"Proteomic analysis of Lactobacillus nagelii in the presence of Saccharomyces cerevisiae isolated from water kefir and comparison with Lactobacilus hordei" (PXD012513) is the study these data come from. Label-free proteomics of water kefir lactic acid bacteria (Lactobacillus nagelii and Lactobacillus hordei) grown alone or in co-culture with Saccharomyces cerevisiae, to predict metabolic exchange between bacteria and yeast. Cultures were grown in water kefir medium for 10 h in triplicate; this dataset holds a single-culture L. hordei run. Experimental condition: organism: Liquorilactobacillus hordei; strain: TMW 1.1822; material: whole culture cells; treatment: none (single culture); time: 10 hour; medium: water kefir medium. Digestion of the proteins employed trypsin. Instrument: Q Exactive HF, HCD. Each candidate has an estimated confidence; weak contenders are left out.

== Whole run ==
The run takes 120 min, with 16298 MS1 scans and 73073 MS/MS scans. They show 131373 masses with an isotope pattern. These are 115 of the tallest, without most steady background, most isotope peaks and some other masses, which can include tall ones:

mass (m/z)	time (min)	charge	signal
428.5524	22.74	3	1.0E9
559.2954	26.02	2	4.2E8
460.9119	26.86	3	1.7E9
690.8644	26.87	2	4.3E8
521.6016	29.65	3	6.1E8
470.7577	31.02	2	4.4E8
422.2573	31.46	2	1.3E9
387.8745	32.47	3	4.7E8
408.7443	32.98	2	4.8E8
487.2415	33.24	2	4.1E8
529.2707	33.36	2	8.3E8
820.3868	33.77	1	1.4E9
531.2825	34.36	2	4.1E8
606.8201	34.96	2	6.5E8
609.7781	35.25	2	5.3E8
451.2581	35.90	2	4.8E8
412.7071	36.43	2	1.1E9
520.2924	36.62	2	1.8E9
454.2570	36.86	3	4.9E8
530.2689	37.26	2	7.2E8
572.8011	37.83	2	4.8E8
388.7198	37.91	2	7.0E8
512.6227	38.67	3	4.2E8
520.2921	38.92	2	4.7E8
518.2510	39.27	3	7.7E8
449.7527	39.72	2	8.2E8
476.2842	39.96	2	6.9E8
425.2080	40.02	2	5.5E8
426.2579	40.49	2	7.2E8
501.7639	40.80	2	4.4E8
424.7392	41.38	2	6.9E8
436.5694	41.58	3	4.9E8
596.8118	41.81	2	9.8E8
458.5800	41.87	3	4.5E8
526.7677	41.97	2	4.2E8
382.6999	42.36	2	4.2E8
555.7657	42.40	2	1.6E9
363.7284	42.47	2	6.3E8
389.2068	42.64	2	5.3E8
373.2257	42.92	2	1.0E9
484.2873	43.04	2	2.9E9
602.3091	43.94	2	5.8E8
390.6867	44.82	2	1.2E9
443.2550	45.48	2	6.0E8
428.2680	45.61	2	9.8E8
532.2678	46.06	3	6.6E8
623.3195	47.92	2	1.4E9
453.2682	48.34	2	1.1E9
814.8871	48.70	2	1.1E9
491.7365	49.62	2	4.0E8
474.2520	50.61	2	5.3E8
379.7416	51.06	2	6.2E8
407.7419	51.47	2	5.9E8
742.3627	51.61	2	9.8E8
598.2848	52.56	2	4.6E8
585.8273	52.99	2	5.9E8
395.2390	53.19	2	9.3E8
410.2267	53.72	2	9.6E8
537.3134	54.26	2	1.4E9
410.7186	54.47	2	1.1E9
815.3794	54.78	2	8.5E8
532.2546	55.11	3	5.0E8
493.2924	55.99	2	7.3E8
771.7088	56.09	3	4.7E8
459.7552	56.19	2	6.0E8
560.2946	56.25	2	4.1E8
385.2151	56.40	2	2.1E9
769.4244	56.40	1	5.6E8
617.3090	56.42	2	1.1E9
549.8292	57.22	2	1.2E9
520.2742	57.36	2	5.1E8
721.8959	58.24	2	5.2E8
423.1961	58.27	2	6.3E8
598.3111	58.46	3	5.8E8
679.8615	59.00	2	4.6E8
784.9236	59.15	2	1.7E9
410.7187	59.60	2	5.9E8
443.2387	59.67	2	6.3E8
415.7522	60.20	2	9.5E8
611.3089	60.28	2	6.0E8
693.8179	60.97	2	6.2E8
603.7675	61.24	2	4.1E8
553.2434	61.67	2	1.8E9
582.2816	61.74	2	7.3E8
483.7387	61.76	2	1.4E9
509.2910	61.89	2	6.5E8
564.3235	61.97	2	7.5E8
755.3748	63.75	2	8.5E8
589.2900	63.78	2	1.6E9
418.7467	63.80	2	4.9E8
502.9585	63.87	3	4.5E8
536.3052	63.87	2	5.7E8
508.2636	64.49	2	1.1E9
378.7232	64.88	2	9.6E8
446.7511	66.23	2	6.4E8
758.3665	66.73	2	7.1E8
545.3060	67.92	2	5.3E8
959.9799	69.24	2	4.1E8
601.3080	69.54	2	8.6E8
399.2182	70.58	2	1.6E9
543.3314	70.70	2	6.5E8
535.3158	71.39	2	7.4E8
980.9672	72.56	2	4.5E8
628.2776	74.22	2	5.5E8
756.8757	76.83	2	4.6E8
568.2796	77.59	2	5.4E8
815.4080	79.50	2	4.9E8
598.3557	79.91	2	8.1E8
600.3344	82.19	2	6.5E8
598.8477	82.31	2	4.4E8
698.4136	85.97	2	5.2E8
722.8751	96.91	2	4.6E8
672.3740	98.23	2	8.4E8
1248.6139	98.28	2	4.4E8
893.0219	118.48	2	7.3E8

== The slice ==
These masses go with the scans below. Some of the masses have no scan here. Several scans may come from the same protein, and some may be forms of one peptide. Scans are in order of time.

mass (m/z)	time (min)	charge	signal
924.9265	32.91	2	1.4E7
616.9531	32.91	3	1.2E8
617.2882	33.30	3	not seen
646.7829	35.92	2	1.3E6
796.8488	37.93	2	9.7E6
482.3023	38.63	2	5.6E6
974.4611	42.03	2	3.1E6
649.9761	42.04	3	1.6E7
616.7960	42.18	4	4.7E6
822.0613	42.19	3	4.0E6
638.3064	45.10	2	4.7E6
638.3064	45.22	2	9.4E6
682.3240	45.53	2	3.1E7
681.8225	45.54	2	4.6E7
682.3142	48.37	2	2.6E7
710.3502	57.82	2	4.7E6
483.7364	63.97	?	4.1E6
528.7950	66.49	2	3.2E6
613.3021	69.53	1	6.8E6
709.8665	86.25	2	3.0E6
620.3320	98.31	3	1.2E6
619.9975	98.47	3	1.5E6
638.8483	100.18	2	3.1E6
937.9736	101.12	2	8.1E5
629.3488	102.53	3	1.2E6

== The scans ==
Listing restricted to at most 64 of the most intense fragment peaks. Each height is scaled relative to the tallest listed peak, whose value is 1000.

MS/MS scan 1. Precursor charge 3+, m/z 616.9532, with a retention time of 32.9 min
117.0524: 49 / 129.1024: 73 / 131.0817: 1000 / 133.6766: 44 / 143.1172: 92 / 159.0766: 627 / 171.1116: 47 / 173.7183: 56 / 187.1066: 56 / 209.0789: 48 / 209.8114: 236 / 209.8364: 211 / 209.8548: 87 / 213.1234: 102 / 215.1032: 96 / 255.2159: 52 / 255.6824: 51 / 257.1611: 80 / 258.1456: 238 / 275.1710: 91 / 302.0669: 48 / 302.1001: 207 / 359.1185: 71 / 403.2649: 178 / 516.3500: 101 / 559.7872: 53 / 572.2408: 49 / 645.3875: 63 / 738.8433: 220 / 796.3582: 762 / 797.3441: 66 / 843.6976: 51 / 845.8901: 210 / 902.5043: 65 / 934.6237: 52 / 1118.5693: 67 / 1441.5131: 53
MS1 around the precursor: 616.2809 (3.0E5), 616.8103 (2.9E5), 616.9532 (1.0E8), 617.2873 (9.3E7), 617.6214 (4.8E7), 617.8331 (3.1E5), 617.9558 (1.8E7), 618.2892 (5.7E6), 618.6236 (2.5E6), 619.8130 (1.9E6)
Possible sequences:
1. SAVDNEDSEQEELKQK (99%)
Identified fragments:
m/z 131.0817: a2
m/z 796.3582: y13^2+
m/z 159.0766: b2
m/z 258.1456: b3
m/z 738.8433: y12^2+
m/z 845.8901: y14^2+
m/z 403.2649: y3
m/z 516.3500: y4
m/z 215.1032: int(VD)
m/z 143.1172: int(AV-CO)
m/z 275.1710: y2
m/z 257.1611: y2-H2O
m/z 129.1024: y1-H2O
m/z 359.1185: int(DNE)
m/z 1118.5693: y9
m/z 645.3875: y5
m/z 187.1066: int(VD-CO)
m/z 559.7872: y9^2+
m/z 171.1116: int(AV)

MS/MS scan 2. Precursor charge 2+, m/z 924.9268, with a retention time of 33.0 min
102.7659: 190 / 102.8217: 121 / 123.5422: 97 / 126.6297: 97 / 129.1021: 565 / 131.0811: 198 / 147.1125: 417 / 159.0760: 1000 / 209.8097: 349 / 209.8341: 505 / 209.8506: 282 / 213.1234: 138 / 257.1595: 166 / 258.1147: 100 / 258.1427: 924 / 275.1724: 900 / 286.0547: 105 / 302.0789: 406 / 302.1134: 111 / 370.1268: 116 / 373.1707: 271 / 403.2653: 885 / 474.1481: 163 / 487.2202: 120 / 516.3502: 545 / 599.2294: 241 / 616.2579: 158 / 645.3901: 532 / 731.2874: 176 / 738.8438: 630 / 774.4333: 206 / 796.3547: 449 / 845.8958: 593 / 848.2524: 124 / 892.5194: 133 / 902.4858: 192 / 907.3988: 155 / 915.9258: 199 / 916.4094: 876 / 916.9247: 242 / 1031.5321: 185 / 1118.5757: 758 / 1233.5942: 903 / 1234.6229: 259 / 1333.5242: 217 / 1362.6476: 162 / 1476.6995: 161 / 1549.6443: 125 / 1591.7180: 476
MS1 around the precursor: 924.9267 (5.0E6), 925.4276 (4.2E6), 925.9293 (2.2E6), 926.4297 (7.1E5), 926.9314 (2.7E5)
Same neutral mass as scan 1, in a different charge state and at about the same time. Recurring here: scan 1's y2, y3, y4, y5, y9, y12^2+, y13^2+ and y14^2+.
Possible sequences:
1. SAVDNEDSEQEELKQK (99%)
Identified fragments:
m/z 159.0760: b2
m/z 258.1427: b3
m/z 1233.5942: y10
m/z 275.1724: y2
m/z 403.2653: y3
m/z 916.4094: prec-NH3^2+
m/z 1118.5757: y9
m/z 738.8438: y12^2+
m/z 845.8958: y14^2+
m/z 129.1021: y1-H2O
m/z 516.3502: y4
m/z 645.3901: y5
m/z 1591.7180: y13
m/z 796.3547: y13^2+
m/z 147.1125: y1
m/z 373.1707: b4
m/z 599.2294: b6-NH3
m/z 1333.5242: b12
m/z 774.4333: y6
m/z 915.9258: prec-H2O^2+
m/z 131.0811: a2
m/z 902.4858: y7
m/z 1031.5321: y8
m/z 731.2874: b7
m/z 257.1595: y2-H2O
m/z 474.1481: int(DNED)
m/z 1362.6476: y11
m/z 1476.6995: y12
m/z 616.2579: b6
m/z 487.2202: b5

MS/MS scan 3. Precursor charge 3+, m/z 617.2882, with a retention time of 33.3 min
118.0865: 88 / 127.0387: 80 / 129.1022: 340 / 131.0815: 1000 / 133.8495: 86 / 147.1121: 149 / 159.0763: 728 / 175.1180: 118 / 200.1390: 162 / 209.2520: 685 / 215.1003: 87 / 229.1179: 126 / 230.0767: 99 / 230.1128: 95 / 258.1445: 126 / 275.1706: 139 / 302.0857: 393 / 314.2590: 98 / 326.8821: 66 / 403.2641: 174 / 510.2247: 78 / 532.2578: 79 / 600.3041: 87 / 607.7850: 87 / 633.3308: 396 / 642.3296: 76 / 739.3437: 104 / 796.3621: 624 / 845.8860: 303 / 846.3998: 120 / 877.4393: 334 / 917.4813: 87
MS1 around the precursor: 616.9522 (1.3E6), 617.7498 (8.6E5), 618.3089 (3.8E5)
Possible sequences:
1. SAVDNEDSEQEELKQK isolated at M+1 (90%)
Identified fragments:
m/z 131.0815: a2
m/z 159.0763: b2
m/z 796.3621: y13^2+
m/z 129.1022: y1-H2O
m/z 845.8860: y14^2+
m/z 403.2641: y3
m/z 147.1121: y1
m/z 275.1706: y2
m/z 258.1445: b3
m/z 230.0767: int(DN)
m/z 215.1003: int(VD)

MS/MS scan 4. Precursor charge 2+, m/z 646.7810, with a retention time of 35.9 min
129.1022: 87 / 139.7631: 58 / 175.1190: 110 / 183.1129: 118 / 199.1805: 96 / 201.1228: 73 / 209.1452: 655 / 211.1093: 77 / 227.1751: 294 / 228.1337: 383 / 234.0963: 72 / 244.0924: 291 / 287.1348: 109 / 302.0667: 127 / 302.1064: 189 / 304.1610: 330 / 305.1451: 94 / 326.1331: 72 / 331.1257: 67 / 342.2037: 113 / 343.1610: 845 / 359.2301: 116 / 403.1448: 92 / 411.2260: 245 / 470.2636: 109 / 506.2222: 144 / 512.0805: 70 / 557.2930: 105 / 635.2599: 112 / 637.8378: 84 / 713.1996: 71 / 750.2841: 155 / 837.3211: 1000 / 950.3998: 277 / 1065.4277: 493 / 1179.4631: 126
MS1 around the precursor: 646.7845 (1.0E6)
Possible sequences:
1. LNDLSDESDER (99%)
Identified fragments:
m/z 837.3211: y7
m/z 343.1610: b3
m/z 1065.4277: y9
m/z 228.1337: b2
m/z 304.1610: y2
m/z 950.3998: y8
m/z 750.2841: y6
m/z 506.2222: y4
m/z 1179.4631: y10
m/z 183.1129: int(LS-H2O)
m/z 635.2599: y5
m/z 175.1190: y1
m/z 287.1348: y2-NH3
m/z 211.1093: b2-NH3
m/z 201.1228: int(LS)
m/z 326.1331: b3-NH3

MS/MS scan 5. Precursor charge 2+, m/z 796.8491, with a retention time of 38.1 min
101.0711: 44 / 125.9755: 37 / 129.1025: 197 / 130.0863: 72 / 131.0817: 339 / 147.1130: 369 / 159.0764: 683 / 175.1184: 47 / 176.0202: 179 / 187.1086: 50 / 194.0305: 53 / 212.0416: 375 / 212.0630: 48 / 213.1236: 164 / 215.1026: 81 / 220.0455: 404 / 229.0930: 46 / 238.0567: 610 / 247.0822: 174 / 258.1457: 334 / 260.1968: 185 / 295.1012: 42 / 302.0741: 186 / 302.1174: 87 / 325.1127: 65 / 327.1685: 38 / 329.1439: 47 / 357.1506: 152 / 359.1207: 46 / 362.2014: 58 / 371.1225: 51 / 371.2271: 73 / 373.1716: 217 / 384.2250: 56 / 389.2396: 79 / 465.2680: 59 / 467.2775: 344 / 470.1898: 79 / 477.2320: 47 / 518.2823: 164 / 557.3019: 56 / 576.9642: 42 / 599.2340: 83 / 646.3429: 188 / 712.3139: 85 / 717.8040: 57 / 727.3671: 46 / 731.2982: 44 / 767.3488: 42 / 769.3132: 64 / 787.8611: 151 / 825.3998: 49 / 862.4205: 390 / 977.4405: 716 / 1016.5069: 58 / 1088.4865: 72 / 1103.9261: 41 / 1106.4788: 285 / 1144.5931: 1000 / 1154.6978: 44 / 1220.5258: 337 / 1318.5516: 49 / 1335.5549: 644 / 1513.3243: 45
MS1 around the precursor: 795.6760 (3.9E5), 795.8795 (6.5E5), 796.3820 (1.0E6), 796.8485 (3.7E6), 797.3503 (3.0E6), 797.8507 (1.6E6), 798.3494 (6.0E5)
Compared with scan 1, the neutral mass is about 256.15 Da lighter. The peaks in common include that scan's b2 and b3. Moved by the same mass: scan 1's y3 to 147.1130 (y1 here), y4 to 260.1968 (y2 here), y5 to 389.2396 (y3 here), y9 to 862.4205 (y7 here).
Possible sequences:
1. SAVDNEDSEQEELK (99%)
Identified fragments:
m/z 977.4405: y8
m/z 159.0764: b2
m/z 1335.5549: y11
m/z 862.4205: y7
m/z 147.1130: y1
m/z 131.0817: a2
m/z 1220.5258: y10
m/z 258.1457: b3
m/z 1106.4788: y9
m/z 373.1716: b4
m/z 129.1025: y1-H2O
m/z 646.3429: y5
m/z 260.1968: y2
m/z 518.2823: y4
m/z 599.2340: b6-NH3
m/z 215.1026: int(VD)
m/z 470.1898: b5-NH3
m/z 389.2396: y3
m/z 371.2271: y3-H2O
m/z 1088.4865: y9-H2O
m/z 130.0863: y1-NH3
m/z 187.1086: int(VD-CO)
m/z 329.1439: int(VDN)
m/z 359.1207: int(DNE)
m/z 101.0711: imm Q

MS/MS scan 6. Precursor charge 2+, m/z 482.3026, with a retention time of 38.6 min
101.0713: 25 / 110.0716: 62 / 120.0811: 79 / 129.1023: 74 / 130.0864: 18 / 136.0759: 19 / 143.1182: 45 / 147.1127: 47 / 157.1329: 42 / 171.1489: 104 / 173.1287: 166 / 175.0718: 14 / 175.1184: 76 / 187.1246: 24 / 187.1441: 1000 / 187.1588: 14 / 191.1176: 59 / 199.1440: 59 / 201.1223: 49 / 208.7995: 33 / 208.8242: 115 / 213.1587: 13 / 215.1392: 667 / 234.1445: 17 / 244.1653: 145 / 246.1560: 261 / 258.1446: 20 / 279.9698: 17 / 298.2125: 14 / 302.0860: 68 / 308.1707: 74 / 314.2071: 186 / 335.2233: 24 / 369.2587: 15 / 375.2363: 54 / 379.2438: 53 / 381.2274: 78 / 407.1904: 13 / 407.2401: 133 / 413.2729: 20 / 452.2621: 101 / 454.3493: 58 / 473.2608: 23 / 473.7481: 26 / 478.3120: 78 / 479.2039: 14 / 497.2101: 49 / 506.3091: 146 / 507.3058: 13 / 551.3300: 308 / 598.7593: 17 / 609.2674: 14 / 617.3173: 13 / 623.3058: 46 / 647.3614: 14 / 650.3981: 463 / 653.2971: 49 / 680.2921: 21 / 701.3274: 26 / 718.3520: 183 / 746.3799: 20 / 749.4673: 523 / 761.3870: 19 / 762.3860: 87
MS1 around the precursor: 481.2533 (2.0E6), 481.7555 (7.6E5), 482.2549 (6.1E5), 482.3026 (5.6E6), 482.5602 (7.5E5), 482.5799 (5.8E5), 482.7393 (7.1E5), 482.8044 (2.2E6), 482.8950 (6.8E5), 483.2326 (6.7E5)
Possible sequences:
1. TLVVVAHPK (99%)
Identified fragments:
m/z 187.1441: a2
m/z 215.1392: b2
m/z 749.4673: y7
m/z 650.3981: y6
m/z 551.3300: y5
m/z 314.2071: b3
m/z 244.1653: y2
m/z 407.2401: int(VVAH)
m/z 171.1489: int(VV-CO)
m/z 452.2621: y4
m/z 381.2274: y3
m/z 308.1707: int(VAH)
m/z 129.1023: y1-H2O
m/z 110.0716: imm H
m/z 199.1440: int(VV)
m/z 375.2363: y7^2+
m/z 147.1127: y1
m/z 413.2729: b4
m/z 130.0864: y1-NH3
m/z 298.2125: int(VVV)
m/z 213.1587: int(LV)

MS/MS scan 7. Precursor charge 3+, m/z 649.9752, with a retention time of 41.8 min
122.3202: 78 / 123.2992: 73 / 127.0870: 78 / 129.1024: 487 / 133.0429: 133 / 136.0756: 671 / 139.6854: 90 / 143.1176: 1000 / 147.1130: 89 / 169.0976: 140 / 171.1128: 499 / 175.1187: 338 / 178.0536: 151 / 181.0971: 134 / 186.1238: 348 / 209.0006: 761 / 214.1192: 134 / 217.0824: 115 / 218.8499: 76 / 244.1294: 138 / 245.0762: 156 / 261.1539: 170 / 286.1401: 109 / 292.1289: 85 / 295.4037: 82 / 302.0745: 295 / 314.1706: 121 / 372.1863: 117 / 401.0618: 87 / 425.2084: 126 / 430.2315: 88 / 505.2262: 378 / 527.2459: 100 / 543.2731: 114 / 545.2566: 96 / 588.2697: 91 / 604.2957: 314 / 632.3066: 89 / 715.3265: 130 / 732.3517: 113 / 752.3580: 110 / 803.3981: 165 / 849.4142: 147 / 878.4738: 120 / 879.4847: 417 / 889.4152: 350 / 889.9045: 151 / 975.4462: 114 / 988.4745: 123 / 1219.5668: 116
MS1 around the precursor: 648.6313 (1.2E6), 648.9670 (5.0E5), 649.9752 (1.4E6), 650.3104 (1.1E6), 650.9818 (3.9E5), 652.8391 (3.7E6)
Possible sequences:
1. AVDESVKDETAAQVDENK (99%)
Identified fragments:
m/z 143.1176: a2
m/z 171.1128: b2
m/z 129.1024: y1-H2O
m/z 505.2262: y4
m/z 889.4152: y16^2+
m/z 604.2957: y5
m/z 261.1539: y2
m/z 803.3981: y7
m/z 244.1294: y2-NH3
m/z 715.3265: y6-NH3
m/z 372.1863: y3-H2O
m/z 732.3517: y6
m/z 286.1401: b3
m/z 147.1130: y1
m/z 430.2315: int(SVKD)

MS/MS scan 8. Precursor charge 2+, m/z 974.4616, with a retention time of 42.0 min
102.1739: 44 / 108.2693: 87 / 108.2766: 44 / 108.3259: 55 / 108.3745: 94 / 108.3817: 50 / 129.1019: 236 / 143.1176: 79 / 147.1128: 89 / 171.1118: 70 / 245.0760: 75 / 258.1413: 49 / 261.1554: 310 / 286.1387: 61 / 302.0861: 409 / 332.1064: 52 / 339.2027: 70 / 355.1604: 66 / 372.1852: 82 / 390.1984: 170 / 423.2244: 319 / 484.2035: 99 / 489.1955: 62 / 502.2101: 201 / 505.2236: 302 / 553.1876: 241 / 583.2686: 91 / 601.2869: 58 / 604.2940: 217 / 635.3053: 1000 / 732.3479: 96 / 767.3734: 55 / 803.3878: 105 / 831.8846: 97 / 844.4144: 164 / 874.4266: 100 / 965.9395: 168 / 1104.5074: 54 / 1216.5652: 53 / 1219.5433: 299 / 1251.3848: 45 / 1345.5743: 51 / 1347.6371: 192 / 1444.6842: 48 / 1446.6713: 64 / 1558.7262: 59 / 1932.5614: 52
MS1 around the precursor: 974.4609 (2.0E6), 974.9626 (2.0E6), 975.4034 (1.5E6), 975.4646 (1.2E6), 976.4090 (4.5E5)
Same neutral mass as scan 7, at another charge and at about the same time. Shared peaks include that scan's b2, b3, y1, y2, y4, y5, y6 and y7.
Possible sequences:
1. AVDESVKDETAAQVDENK (99%)
Identified fragments:
m/z 261.1554: y2
m/z 505.2236: y4
m/z 1219.5433: y11
m/z 129.1019: y1-H2O
m/z 604.2940: y5
m/z 502.2101: b5
m/z 1347.6371: y12
m/z 390.1984: y3
m/z 965.9395: prec-NH3^2+
m/z 844.4144: b8
m/z 803.3878: y7
m/z 874.4266: y8
m/z 484.2035: b5-H2O
m/z 831.8846: y15^2+
m/z 732.3479: y6
m/z 583.2686: b6-H2O
m/z 147.1128: y1
m/z 372.1852: y3-H2O
m/z 143.1176: a2
m/z 245.0760: int(DE)
m/z 171.1118: b2
m/z 286.1387: b3
m/z 1558.7262: b15
m/z 601.2869: b6
m/z 767.3734: y14^2+
m/z 1104.5074: y10
m/z 1216.5652: b12
m/z 332.1064: int(DES)
m/z 258.1413: a3

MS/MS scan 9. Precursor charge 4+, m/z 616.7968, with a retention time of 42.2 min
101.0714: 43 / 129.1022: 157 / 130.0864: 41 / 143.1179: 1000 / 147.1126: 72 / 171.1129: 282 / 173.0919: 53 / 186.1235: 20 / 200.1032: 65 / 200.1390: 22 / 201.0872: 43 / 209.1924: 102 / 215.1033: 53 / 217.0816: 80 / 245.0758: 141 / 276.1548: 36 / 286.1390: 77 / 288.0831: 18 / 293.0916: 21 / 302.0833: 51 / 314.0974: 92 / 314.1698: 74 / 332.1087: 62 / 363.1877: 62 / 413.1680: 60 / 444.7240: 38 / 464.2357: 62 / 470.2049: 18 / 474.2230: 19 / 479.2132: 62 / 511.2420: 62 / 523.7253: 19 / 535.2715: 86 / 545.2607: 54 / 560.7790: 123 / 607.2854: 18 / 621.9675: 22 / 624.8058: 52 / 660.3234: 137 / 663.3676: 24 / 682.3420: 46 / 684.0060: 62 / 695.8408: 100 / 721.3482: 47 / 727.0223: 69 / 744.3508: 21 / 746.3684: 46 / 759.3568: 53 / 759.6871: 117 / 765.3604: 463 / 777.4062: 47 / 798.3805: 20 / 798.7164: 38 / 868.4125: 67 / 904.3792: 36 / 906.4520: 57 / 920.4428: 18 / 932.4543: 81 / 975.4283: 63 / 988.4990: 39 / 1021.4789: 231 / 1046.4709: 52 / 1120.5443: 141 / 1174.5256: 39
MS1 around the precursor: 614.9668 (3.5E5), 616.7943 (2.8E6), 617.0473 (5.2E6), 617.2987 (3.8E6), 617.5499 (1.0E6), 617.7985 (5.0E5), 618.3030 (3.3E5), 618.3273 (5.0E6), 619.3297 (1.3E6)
Compared with scan 8, the neutral mass is about 516.25 Da heavier. Recurring here: that scan's b2, b3 and y1. Moved by the same mass: scan 8's y2 to 777.4062 (y7 here), y3 to 906.4520 (y8 here), y4 to 1021.4789 (y9 here), y5 to 1120.5443 (y10 here).
Possible sequences:
1. AVDESVKDETAAQVDENKATSEK (99%)
Identified fragments:
m/z 143.1179: a2
m/z 765.3604: y21^3+
m/z 171.1129: b2
m/z 1021.4789: y9
m/z 129.1022: y1-H2O
m/z 245.0758: int(DE)
m/z 1120.5443: y10
m/z 660.3234: y12^2+
m/z 560.7790: y10^2+
m/z 695.8408: y13^2+
m/z 314.0974: int(DES-H2O)
m/z 535.2715: y5
m/z 932.4543: y17^2+
m/z 217.0816: int(ES)
m/z 286.1390: b3
m/z 147.1126: y1
m/z 727.0223: y20^3+
m/z 868.4125: y16^2+
m/z 200.1032: int(AQ)
m/z 363.1877: y3
m/z 511.2420: y9^2+
m/z 332.1087: int(DES)
m/z 464.2357: y4
m/z 684.0060: y19^3+
m/z 906.4520: y8
m/z 173.0919: y3-H2O^2+
m/z 215.1033: int(VD)
m/z 624.8058: y11^2+
m/z 777.4062: y7
m/z 746.3684: y14^2+
m/z 101.0714: imm Q
m/z 130.0864: y1-NH3
m/z 444.7240: y8-H2O^2+
m/z 798.7164: y22^3+ iso1
m/z 276.1548: y2
m/z 663.3676: y6
m/z 621.9675: y17^3+
m/z 200.1390: int(KA)
m/z 798.3805: y22^3+

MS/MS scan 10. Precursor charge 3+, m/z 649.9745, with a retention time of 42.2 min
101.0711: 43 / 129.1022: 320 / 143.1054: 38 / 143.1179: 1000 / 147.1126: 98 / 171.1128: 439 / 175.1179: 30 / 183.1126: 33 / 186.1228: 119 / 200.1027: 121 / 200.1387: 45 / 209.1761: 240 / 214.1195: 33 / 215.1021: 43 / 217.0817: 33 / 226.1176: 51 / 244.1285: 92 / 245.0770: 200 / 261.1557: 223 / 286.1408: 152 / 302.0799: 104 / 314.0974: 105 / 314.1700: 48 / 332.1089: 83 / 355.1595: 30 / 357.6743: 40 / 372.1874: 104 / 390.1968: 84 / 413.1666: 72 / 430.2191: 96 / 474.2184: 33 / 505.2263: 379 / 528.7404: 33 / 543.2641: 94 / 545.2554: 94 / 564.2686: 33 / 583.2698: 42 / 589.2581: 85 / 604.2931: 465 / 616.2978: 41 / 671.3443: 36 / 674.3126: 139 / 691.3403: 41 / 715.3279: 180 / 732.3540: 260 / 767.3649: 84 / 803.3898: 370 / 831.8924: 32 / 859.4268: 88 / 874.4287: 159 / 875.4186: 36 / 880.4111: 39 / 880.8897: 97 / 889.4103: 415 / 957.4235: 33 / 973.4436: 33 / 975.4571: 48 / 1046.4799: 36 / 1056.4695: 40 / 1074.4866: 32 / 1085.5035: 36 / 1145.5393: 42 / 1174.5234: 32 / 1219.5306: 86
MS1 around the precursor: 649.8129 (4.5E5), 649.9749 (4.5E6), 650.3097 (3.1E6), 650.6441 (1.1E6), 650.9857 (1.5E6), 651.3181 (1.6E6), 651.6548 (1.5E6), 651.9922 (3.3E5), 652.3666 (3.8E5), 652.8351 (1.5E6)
The same precursor as scan 7 and at about the same time. Recurring here: that scan's b3, y1, y2, y4, y5, y6, y7 and y16^2+.
Possible sequences:
1. AVDESVKDETAAQVDENK (99%)
Identified fragments:
m/z 143.1179: a2
m/z 604.2931: y5
m/z 171.1128: b2
m/z 889.4103: y16^2+
m/z 505.2263: y4
m/z 803.3898: y7
m/z 129.1022: y1-H2O
m/z 732.3540: y6
m/z 261.1557: y2
m/z 245.0770: int(DE)
m/z 715.3279: y6-NH3
m/z 874.4287: y8
m/z 286.1408: b3
m/z 674.3126: y12^2+
m/z 200.1027: int(AQ)
m/z 314.0974: int(DES-H2O)
m/z 372.1874: y3-H2O
m/z 147.1126: y1
m/z 880.8897: y16-NH3^2+
m/z 244.1285: y2-NH3
m/z 1219.5306: y11
m/z 767.3649: y14^2+
m/z 390.1968: y3
m/z 332.1089: int(DES)
m/z 975.4571: y9
m/z 101.0711: imm Q
m/z 215.1021: int(VD)
m/z 1145.5393: b11
m/z 583.2698: b6-H2O
m/z 1056.4695: b10-H2O
m/z 357.6743: y6-H2O^2+
m/z 880.4111: y16-H2O^2+
m/z 528.7404: b10-H2O^2+
m/z 474.2184: int(KDET)
m/z 217.0817: int(ES)
m/z 973.4436: b9
m/z 564.2686: b11-H2O^2+
m/z 1074.4866: b10
m/z 831.8924: y15^2+

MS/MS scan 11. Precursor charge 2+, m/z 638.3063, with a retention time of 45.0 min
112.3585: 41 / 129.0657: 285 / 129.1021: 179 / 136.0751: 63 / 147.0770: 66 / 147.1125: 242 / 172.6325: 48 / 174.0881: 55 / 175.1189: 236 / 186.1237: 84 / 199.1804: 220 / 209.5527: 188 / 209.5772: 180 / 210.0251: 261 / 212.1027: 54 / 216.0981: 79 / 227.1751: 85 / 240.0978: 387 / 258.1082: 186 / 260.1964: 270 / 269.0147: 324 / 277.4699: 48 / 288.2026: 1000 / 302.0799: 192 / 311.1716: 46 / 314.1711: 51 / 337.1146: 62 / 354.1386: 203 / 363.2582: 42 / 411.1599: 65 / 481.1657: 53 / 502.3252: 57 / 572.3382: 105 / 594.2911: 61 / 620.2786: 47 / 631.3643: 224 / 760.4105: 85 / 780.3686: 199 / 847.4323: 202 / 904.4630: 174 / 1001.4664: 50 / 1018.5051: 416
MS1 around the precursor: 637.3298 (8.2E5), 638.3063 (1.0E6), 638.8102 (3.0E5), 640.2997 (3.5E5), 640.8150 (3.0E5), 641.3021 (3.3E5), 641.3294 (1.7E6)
Possible sequences:
1. EQNGSEEEILK (99%)
Identified fragments:
m/z 1018.5051: y9
m/z 240.0978: b2-H2O
m/z 260.1964: y2
m/z 147.1125: y1
m/z 631.3643: y5
m/z 354.1386: b3-H2O
m/z 847.4323: y7
m/z 258.1082: b2
m/z 129.1021: y1-H2O
m/z 904.4630: y8
m/z 760.4105: y6
m/z 411.1599: b4-H2O
m/z 502.3252: y4
m/z 1001.4664: y9-NH3

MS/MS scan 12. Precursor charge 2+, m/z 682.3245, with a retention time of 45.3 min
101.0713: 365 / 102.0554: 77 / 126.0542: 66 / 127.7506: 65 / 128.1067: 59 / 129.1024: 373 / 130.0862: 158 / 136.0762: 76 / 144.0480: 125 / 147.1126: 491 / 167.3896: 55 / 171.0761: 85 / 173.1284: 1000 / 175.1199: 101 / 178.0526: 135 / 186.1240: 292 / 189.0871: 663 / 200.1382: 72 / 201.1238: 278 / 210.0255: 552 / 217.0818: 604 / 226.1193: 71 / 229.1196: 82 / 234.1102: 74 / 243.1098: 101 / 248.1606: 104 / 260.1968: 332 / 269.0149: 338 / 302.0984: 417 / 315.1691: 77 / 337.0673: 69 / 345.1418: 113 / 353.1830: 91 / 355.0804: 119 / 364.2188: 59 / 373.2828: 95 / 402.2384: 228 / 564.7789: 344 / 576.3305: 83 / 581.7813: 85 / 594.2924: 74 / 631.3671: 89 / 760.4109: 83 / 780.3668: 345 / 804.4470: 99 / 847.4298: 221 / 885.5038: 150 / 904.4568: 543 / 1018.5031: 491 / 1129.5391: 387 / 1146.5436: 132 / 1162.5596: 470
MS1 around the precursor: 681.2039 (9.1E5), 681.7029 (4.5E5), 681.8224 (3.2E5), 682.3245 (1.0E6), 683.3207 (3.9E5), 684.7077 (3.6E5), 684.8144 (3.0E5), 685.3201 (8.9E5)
Possible sequences:
1. SEQNGSEEEILK isolated at M+1 (99%)
Identified fragments:
m/z 189.0871: a2
m/z 217.0818: b2
m/z 904.4568: y8
m/z 147.1126: y1
m/z 1018.5031: y9
m/z 1129.5391: y10-NH3
m/z 129.1024: y1-H2O
m/z 101.0713: imm Q
m/z 564.7789: y10-H2O^2+
m/z 260.1968: y2
m/z 847.4298: y7
m/z 130.0862: y1-NH3
m/z 1146.5436: y10
m/z 345.1418: b3
m/z 243.1098: int(QN)
m/z 373.2828: y3
m/z 631.3671: y5
m/z 760.4109: y6
m/z 102.0554: imm E

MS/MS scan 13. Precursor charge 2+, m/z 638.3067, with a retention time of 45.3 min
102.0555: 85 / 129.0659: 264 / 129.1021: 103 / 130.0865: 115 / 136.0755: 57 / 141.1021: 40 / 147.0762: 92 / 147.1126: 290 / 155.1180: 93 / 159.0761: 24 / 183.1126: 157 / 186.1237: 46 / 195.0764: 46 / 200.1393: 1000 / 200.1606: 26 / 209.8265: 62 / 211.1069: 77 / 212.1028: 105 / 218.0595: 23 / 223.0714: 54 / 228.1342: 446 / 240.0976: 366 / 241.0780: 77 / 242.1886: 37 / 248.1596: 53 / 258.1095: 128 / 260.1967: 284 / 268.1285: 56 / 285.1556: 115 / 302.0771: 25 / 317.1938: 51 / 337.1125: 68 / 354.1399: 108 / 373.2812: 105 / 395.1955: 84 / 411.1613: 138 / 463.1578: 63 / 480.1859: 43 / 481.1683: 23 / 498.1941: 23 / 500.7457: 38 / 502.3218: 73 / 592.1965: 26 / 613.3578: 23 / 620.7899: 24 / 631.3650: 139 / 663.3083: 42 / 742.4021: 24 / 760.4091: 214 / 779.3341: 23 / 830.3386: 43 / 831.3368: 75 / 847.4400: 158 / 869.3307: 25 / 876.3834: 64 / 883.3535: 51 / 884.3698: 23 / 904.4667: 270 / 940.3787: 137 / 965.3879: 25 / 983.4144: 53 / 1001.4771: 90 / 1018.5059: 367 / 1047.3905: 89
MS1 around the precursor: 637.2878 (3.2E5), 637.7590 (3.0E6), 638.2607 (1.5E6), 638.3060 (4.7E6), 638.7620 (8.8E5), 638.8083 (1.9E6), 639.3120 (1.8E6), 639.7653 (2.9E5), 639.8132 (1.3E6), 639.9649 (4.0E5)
The same precursor as scan 11 and at about the same time. Shared peaks include that scan's y1, y2, y4, y5, y6, y7, y8 and y9.
Possible sequences:
1. EQNGSEEEILK (99%)
Identified fragments:
m/z 1018.5059: y9
m/z 240.0976: b2-H2O
m/z 147.1126: y1
m/z 260.1967: y2
m/z 904.4667: y8
m/z 760.4091: y6
m/z 847.4400: y7
m/z 631.3650: y5
m/z 411.1613: b4-H2O
m/z 258.1095: b2
m/z 130.0865: y1-NH3
m/z 354.1399: b3-H2O
m/z 373.2812: y3
m/z 129.1021: y1-H2O
m/z 1001.4771: y9-NH3
m/z 102.0555: a1
m/z 502.3218: y4
m/z 500.7457: y9-H2O^2+
m/z 242.1886: y2-H2O
m/z 742.4021: y6-H2O
m/z 613.3578: y5-H2O
m/z 498.1941: b5-H2O

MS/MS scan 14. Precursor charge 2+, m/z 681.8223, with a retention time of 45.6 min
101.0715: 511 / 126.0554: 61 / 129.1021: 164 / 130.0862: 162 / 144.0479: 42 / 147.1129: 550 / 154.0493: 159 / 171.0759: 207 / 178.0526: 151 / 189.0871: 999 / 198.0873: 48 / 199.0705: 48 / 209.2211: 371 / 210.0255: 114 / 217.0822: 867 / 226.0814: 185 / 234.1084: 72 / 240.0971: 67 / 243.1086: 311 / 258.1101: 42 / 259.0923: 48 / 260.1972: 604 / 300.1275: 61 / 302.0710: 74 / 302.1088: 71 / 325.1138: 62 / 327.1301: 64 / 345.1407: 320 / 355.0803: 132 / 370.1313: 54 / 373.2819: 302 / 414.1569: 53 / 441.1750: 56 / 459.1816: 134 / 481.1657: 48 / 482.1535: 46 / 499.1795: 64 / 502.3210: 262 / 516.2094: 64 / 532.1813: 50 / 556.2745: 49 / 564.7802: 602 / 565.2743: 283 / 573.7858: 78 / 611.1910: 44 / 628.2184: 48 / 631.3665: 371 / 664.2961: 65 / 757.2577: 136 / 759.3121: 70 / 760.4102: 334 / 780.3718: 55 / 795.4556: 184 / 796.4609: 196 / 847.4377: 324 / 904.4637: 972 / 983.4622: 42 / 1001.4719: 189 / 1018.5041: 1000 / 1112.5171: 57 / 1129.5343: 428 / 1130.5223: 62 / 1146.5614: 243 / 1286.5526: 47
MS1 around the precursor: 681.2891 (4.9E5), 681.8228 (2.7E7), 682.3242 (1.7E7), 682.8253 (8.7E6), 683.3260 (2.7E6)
Against scan 13, the neutral mass is about 87.03 Da heavier. Recurring here: that scan's y2, y3, y4, y5, y6, y7, y8 and y9. Moved by the same mass: that scan's b2 to 345.1407 (b3 here).
Possible sequences:
1. SEQNGSEEEILK (99%)
Identified fragments:
m/z 1018.5041: y9
m/z 189.0871: a2
m/z 904.4637: y8
m/z 217.0822: b2
m/z 260.1972: y2
m/z 564.7802: y10-H2O^2+
m/z 147.1129: y1
m/z 101.0715: imm Q
m/z 1129.5343: y10-NH3
m/z 631.3665: y5
m/z 760.4102: y6
m/z 847.4377: y7
m/z 345.1407: b3
m/z 243.1086: int(QN)
m/z 373.2819: y3
m/z 565.2743: y10-NH3^2+
m/z 502.3210: y4
m/z 1146.5614: y10
m/z 1001.4719: y9-NH3
m/z 129.1021: y1-H2O
m/z 130.0862: y1-NH3
m/z 459.1816: b4
m/z 573.7858: y10^2+
m/z 240.0971: int(EQ-H2O)
m/z 499.1795: b5-NH3
m/z 327.1301: b3-H2O
m/z 516.2094: b5
m/z 441.1750: b4-H2O
m/z 259.0923: int(EE)
m/z 199.0705: b2-H2O
m/z 258.1101: int(EQ)

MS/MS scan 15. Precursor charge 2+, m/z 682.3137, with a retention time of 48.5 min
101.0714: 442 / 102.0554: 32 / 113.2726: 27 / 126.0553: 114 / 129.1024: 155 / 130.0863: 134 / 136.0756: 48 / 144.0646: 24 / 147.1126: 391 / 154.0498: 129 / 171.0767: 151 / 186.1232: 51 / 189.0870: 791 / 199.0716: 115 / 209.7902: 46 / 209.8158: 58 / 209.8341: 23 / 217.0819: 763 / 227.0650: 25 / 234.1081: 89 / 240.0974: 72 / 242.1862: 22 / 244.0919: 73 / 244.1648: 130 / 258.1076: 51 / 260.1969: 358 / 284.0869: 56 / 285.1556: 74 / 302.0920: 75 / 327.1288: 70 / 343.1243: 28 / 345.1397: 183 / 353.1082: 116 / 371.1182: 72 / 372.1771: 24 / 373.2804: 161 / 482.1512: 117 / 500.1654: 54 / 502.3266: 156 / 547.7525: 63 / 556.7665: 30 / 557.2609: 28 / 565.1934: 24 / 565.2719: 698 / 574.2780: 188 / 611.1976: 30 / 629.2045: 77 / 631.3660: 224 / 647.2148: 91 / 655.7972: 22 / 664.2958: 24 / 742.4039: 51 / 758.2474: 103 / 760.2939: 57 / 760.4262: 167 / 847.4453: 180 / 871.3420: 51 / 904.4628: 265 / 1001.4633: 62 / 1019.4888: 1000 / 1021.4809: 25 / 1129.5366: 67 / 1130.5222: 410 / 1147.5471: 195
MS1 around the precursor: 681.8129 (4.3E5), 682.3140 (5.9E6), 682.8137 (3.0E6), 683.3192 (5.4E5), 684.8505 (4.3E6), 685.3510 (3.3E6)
Compared with scan 14, the neutral mass is about 0.98 Da heavier. The peaks in common include that scan's b3, y1, y2, y3, y4, y5, y7 and y8. Moved by the same mass, divided by the ion's charge: scan 14's y9 to 1019.4888, y10 to 1147.5471, y10^2+ to 574.2780.
Possible sequences:
1. SEQN[Deamidated]GSEEEILK (99%)
Identified fragments:
m/z 1019.4888: y9
m/z 189.0870: a2
m/z 217.0819: b2
m/z 565.2719: y10-H2O^2+
m/z 101.0714: imm Q
m/z 1130.5222: y10-NH3
m/z 147.1126: y1
m/z 260.1969: y2
m/z 904.4628: y8
m/z 631.3660: y5
m/z 1147.5471: y10
m/z 574.2780: y10^2+
m/z 345.1397: b3
m/z 847.4453: y7
m/z 373.2804: y3
m/z 502.3266: y4
m/z 129.1024: y1-H2O
m/z 130.0863: y1-NH3
m/z 199.0716: b2-H2O
m/z 244.0919: int(QN[Deamidated])
m/z 240.0974: int(EQ-H2O)
m/z 327.1288: b3-H2O
m/z 1129.5366: y10-H2O
m/z 500.1654: b5-NH3
m/z 258.1076: int(EQ)
m/z 742.4039: y6-H2O
m/z 102.0554: imm E
m/z 372.1771: int(EEI)
m/z 242.1862: y2-H2O

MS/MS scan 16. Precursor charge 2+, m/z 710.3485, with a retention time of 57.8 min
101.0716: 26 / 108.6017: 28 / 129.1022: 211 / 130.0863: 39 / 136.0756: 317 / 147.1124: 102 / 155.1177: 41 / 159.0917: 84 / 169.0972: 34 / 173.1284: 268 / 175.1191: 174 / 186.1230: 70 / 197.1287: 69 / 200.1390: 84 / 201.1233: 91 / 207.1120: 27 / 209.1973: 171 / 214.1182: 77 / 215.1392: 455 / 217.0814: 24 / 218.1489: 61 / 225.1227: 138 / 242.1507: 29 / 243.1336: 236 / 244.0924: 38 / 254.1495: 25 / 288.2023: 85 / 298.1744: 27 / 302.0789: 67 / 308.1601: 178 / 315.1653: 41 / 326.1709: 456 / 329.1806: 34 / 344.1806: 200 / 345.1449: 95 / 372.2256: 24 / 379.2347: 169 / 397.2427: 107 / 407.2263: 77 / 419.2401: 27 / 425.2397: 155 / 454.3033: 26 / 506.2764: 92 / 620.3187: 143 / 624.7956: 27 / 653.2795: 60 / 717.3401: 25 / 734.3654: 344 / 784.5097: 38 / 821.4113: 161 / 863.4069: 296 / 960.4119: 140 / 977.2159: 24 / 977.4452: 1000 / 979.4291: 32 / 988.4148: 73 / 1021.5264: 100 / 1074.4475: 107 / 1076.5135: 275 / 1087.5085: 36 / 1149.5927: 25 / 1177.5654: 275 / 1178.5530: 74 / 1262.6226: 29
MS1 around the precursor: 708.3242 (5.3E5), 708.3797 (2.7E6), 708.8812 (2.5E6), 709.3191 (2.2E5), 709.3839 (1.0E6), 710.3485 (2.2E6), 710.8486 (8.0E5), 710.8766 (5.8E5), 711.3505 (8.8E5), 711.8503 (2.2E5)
Possible sequences:
1. ELTVNENNSMIR (99%)
Identified fragments:
m/z 977.4452: y8
m/z 326.1709: b3-H2O
m/z 215.1392: a2
m/z 734.3654: y6
m/z 863.4069: y7
m/z 1076.5135: y9
m/z 1177.5654: y10
m/z 173.1284: int(TV-CO)
m/z 243.1336: b2
m/z 344.1806: b3
m/z 175.1191: y1
m/z 425.2397: b4-H2O
m/z 620.3187: y5
m/z 960.4119: y8-NH3
m/z 225.1227: b2-H2O
m/z 506.2764: y4
m/z 201.1233: int(TV)
m/z 288.2023: y2
m/z 214.1182: int(VN)
m/z 186.1230: int(VN-CO)
m/z 315.1653: int(TVN)
m/z 244.0924: int(NE)
m/z 419.2401: y3
m/z 717.3401: y6-NH3

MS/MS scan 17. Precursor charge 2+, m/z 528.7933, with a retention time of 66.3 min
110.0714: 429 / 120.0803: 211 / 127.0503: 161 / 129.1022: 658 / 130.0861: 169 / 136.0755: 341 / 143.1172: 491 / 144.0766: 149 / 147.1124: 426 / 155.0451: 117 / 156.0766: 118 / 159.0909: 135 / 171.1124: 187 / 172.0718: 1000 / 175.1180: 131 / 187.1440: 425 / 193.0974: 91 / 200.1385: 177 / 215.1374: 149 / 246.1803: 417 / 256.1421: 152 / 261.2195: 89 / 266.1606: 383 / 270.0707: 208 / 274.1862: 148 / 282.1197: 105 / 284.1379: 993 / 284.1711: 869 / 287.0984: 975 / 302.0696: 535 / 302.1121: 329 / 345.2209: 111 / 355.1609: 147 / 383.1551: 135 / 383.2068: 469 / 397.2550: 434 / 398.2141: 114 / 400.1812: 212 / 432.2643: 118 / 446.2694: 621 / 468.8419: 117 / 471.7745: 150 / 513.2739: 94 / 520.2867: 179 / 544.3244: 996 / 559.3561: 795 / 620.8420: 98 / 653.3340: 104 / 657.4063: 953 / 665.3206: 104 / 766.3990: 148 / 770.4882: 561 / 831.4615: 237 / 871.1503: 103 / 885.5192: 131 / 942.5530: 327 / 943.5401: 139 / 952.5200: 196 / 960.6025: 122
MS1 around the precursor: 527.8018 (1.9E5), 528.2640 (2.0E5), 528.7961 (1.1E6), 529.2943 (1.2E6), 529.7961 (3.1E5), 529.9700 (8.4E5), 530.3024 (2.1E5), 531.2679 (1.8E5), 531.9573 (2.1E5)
Possible sequences:
1. NGDLIFLHK (99%)
Identified fragments:
m/z 172.0718: b2
m/z 544.3244: y4
m/z 287.0984: b3
m/z 657.4063: y5
m/z 284.1711: y2
m/z 129.1022: y1-H2O
m/z 770.4882: y6
m/z 397.2550: y3
m/z 110.0714: imm H
m/z 147.1124: y1
m/z 266.1606: y2-H2O
m/z 400.1812: b4
m/z 120.0803: imm F
m/z 270.0707: b3-NH3
m/z 520.2867: prec-NH3^2+
m/z 130.0861: y1-NH3
m/z 471.7745: y8^2+
m/z 144.0766: a2
m/z 383.1551: b4-NH3
m/z 885.5192: y7
m/z 155.0451: b2-NH3

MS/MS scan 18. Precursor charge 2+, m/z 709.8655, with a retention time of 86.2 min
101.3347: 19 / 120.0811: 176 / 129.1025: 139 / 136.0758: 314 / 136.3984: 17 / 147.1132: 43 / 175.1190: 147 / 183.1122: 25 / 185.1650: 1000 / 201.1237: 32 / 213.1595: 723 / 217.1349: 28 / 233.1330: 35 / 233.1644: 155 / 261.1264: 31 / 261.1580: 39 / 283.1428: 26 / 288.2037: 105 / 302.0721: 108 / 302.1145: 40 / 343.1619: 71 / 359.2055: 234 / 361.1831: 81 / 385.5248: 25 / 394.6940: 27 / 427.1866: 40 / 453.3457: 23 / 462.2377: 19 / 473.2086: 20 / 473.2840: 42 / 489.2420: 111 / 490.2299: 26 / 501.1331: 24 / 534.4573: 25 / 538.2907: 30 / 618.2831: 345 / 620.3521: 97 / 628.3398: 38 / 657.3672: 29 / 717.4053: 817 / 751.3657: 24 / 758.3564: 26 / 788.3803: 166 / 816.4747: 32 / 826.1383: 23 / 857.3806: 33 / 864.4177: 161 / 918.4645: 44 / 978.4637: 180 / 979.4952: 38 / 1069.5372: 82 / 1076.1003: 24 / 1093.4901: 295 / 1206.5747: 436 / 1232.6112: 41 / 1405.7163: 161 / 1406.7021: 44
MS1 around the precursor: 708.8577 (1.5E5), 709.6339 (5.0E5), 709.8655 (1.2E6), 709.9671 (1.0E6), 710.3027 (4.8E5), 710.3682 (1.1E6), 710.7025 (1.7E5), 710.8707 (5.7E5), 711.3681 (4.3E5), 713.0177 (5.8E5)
Possible sequences:
1. LVLDNFVEQADR (99%)
Identified fragments:
m/z 185.1650: a2
m/z 213.1595: b2
m/z 1206.5747: y10
m/z 618.2831: y5
m/z 1093.4901: y9
m/z 978.4637: y8
m/z 120.0811: imm F
m/z 864.4177: y7
m/z 175.1190: y1
m/z 489.2420: y4
m/z 361.1831: y3
m/z 343.1619: int(LDN)
m/z 538.2907: b5-NH3
m/z 490.2299: int(LDNF)

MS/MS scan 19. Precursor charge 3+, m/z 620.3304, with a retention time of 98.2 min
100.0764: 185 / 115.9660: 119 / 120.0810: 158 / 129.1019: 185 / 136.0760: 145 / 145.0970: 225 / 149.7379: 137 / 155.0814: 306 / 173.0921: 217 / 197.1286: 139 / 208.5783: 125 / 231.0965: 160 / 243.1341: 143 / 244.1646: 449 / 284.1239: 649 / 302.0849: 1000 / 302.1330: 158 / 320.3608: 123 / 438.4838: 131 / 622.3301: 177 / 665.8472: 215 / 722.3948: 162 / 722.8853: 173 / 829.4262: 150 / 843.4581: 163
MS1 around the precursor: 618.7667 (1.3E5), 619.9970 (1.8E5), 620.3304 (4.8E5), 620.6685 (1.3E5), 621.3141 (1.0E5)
Possible sequences:
1. ATEILSTLENDAKDLPK isolated at M+1 (90%)
Identified fragments:
m/z 284.1239: b3-H2O
m/z 244.1646: y2
m/z 155.0814: b2-H2O
m/z 145.0970: a2
m/z 173.0921: b2
m/z 665.8472: y12^2+
m/z 129.1019: y1-H2O
m/z 622.3301: y11^2+
m/z 843.4581: y15^2+
m/z 722.3948: y13^2+
m/z 231.0965: int(TE)
m/z 302.1330: b3
m/z 243.1341: int(EI)

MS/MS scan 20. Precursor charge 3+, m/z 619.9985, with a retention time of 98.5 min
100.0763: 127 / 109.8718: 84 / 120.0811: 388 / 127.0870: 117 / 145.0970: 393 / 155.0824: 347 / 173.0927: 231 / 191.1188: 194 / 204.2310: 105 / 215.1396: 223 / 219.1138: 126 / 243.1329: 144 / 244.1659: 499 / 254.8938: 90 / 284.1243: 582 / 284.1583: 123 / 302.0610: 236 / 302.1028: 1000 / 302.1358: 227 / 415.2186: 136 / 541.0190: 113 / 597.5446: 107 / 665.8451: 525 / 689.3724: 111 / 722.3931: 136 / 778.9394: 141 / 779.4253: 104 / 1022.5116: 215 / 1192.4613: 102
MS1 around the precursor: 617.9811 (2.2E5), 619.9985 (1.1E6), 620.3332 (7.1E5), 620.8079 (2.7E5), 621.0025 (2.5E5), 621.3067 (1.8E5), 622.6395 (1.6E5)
Possible sequences:
1. ATEILSTLENDAKDLPK (90%)
Identified fragments:
m/z 284.1243: b3-H2O
m/z 665.8451: y12^2+
m/z 244.1659: y2
m/z 145.0970: a2
m/z 155.0824: b2-H2O
m/z 173.0927: b2
m/z 302.1358: b3
m/z 215.1396: int(TL)
m/z 243.1329: int(EI)
m/z 778.9394: y14^2+
m/z 415.2186: b4
m/z 722.3931: y13^2+

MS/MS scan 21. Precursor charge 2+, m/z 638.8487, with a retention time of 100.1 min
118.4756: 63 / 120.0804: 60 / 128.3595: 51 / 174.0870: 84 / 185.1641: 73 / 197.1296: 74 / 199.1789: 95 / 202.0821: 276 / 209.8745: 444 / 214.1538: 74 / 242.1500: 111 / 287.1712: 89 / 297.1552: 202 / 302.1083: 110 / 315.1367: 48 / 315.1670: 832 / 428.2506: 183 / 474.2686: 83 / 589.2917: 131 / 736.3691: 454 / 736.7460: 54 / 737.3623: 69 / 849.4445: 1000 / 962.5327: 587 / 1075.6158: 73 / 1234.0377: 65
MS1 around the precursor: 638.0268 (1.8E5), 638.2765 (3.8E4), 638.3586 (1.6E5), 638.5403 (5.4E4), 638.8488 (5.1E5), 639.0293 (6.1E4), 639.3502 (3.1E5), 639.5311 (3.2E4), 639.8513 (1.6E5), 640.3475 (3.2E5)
Possible sequences:
1. NSLILFDEIGR (99%)
Identified fragments:
m/z 849.4445: y7
m/z 315.1670: b3
m/z 962.5327: y8
m/z 736.3691: y6
m/z 202.0821: b2
m/z 297.1552: b3-H2O
m/z 428.2506: b4
m/z 589.2917: y5
m/z 287.1712: a3
m/z 174.0870: a2
m/z 474.2686: y4
m/z 1075.6158: y9
m/z 120.0804: imm F

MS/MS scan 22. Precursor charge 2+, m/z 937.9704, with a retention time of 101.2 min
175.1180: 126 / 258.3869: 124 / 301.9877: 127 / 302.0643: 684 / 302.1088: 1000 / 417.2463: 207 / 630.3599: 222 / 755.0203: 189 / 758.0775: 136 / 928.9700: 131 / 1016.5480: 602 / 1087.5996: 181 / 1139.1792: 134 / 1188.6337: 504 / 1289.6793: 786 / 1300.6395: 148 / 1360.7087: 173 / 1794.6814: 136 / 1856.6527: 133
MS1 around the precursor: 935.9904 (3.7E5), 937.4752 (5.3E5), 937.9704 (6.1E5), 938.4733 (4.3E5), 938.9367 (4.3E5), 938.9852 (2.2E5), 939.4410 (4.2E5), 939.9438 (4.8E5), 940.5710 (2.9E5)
Possible sequences:
1. VGNENATTASLWNVLER isolated at M+1 (65%)
2. VGN[Deamidated]ENATTASLWNVLER (20%)
3. VGNEN[Deamidated]ATTASLWNVLER (10%)
Identified fragments for the leading candidate:
m/z 1289.6793: y11
m/z 1016.5480: y8
m/z 1188.6337: y10
m/z 630.3599: y5
m/z 417.2463: y3
m/z 1087.5996: y9
m/z 1360.7087: y12
m/z 928.9700: prec-NH3^2+
m/z 175.1180: y1

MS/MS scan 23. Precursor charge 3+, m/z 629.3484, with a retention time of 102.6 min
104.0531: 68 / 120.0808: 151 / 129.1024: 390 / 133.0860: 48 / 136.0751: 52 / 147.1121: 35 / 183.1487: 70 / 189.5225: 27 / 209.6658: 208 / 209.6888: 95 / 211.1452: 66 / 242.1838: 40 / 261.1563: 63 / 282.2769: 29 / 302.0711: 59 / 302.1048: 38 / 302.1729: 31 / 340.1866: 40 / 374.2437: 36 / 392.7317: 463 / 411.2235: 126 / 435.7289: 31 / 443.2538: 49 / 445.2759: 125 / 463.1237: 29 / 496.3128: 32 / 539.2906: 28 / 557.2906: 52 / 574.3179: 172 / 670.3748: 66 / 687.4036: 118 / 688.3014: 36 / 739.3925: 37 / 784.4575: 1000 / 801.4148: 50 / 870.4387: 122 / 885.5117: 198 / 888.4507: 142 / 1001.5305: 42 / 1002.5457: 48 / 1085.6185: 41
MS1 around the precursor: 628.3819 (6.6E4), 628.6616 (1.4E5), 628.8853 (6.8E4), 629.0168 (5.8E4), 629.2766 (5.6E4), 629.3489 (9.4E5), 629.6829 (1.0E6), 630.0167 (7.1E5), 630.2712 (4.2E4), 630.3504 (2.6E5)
Possible sequences:
1. IKEADLMSLTPLEALNK (99%)
Identified fragments:
m/z 784.4575: y7
m/z 392.7317: y7^2+
m/z 129.1024: y1-H2O
m/z 885.5117: y8
m/z 574.3179: y5
m/z 888.4507: b8
m/z 411.2235: int(PLEA)
m/z 445.2759: y4
m/z 870.4387: b8-H2O
m/z 687.4036: y6
m/z 183.1487: int(PL-CO)
m/z 104.0531: imm M
m/z 670.3748: b6
m/z 211.1452: int(PL)
m/z 261.1563: y2
m/z 557.2906: b5
m/z 801.4148: b7
m/z 443.2538: y8^2+
m/z 1001.5305: b9
m/z 1085.6185: y10
m/z 340.1866: int(PLE)
m/z 242.1838: b2
m/z 374.2437: y3
m/z 147.1121: y1
m/z 302.1729: int(SLT)

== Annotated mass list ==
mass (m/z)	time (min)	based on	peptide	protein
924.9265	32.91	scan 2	SAVDNEDSEQEELKQK	grpE
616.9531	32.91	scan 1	SAVDNEDSEQEELKQK	grpE
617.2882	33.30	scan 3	SAVDNEDSEQEELKQK isolated at M+1	grpE
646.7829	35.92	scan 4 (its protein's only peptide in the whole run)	LNDLSDESDER	Thiol reductant ABC exporter subunit CydC (A0A3Q8CAQ1) (rests on one peptide)
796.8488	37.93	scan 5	SAVDNEDSEQEELK	grpE
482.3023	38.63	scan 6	TLVVVAHPK	Flavodoxin-like fold domain-containing protein (A0A3Q8CYY0)
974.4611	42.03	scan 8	AVDESVKDETAAQVDENK	grpE
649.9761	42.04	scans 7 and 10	AVDESVKDETAAQVDENK	grpE
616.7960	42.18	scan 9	AVDESVKDETAAQVDENKATSEK	grpE
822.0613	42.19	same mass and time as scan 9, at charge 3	AVDESVKDETAAQVDENKATSEK	grpE
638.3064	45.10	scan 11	EQNGSEEEILK	grpE
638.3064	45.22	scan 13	EQNGSEEEILK	grpE
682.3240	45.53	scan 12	SEQNGSEEEILK isolated at M+1	grpE
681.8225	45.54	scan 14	SEQNGSEEEILK	grpE
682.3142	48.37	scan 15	SEQN[Deamidated]GSEEEILK	grpE
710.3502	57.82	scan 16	ELTVNENNSMIR	Flavodoxin-like fold domain-containing protein (A0A3Q8CYY0)
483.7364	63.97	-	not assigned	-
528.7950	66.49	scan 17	NGDLIFLHK	mutS
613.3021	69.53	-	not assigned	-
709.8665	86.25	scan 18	LVLDNFVEQADR	Flavodoxin-like fold domain-containing protein (A0A3Q8CYY0)
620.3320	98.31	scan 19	ATEILSTLENDAKDLPK isolated at M+1	mutS
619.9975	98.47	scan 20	ATEILSTLENDAKDLPK	mutS
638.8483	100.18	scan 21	NSLILFDEIGR	mutS
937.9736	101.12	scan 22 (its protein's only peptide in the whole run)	VGNENATTASLWNVLER isolated at M+1 (uncertain)	Thiol reductant ABC exporter subunit CydC (A0A3Q8CAQ1) (rests on one peptide)
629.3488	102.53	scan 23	IKEADLMSLTPLEALNK	mutS

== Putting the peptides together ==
- Scans 1, 2, 3, 5, 7, 8, 9, 10, 11, 12, 13, 14 and 15: 6 peptides of Protein GrpE (grpE, A0A3Q8CCC1, Liquorilactobacillus hordei). These scans cover residues 2-13 and 19-57 of its 204 residues.
- Scans 4 and 22: 2 peptides of Thiol reductant ABC exporter subunit CydC (BSQ49_11260, A0A3Q8CAQ1, Liquorilactobacillus hordei). These scans cover residues 318-328 and 439-455 of its 585 residues.
- Scans 6, 16 and 18: 3 peptides of Flavodoxin-like fold domain-containing protein (BSQ49_08515, A0A3Q8CYY0, Liquorilactobacillus hordei). These scans cover residues 3-11 and 183-206 of its 225 residues.
- Scans 17, 19, 20, 21 and 23: 4 peptides of DNA mismatch repair protein MutS (mutS, A0A3Q8CSI7, Liquorilactobacillus hordei). These scans cover residues 681-691, 747-755, 783-799 and 848-864 of its 874 residues.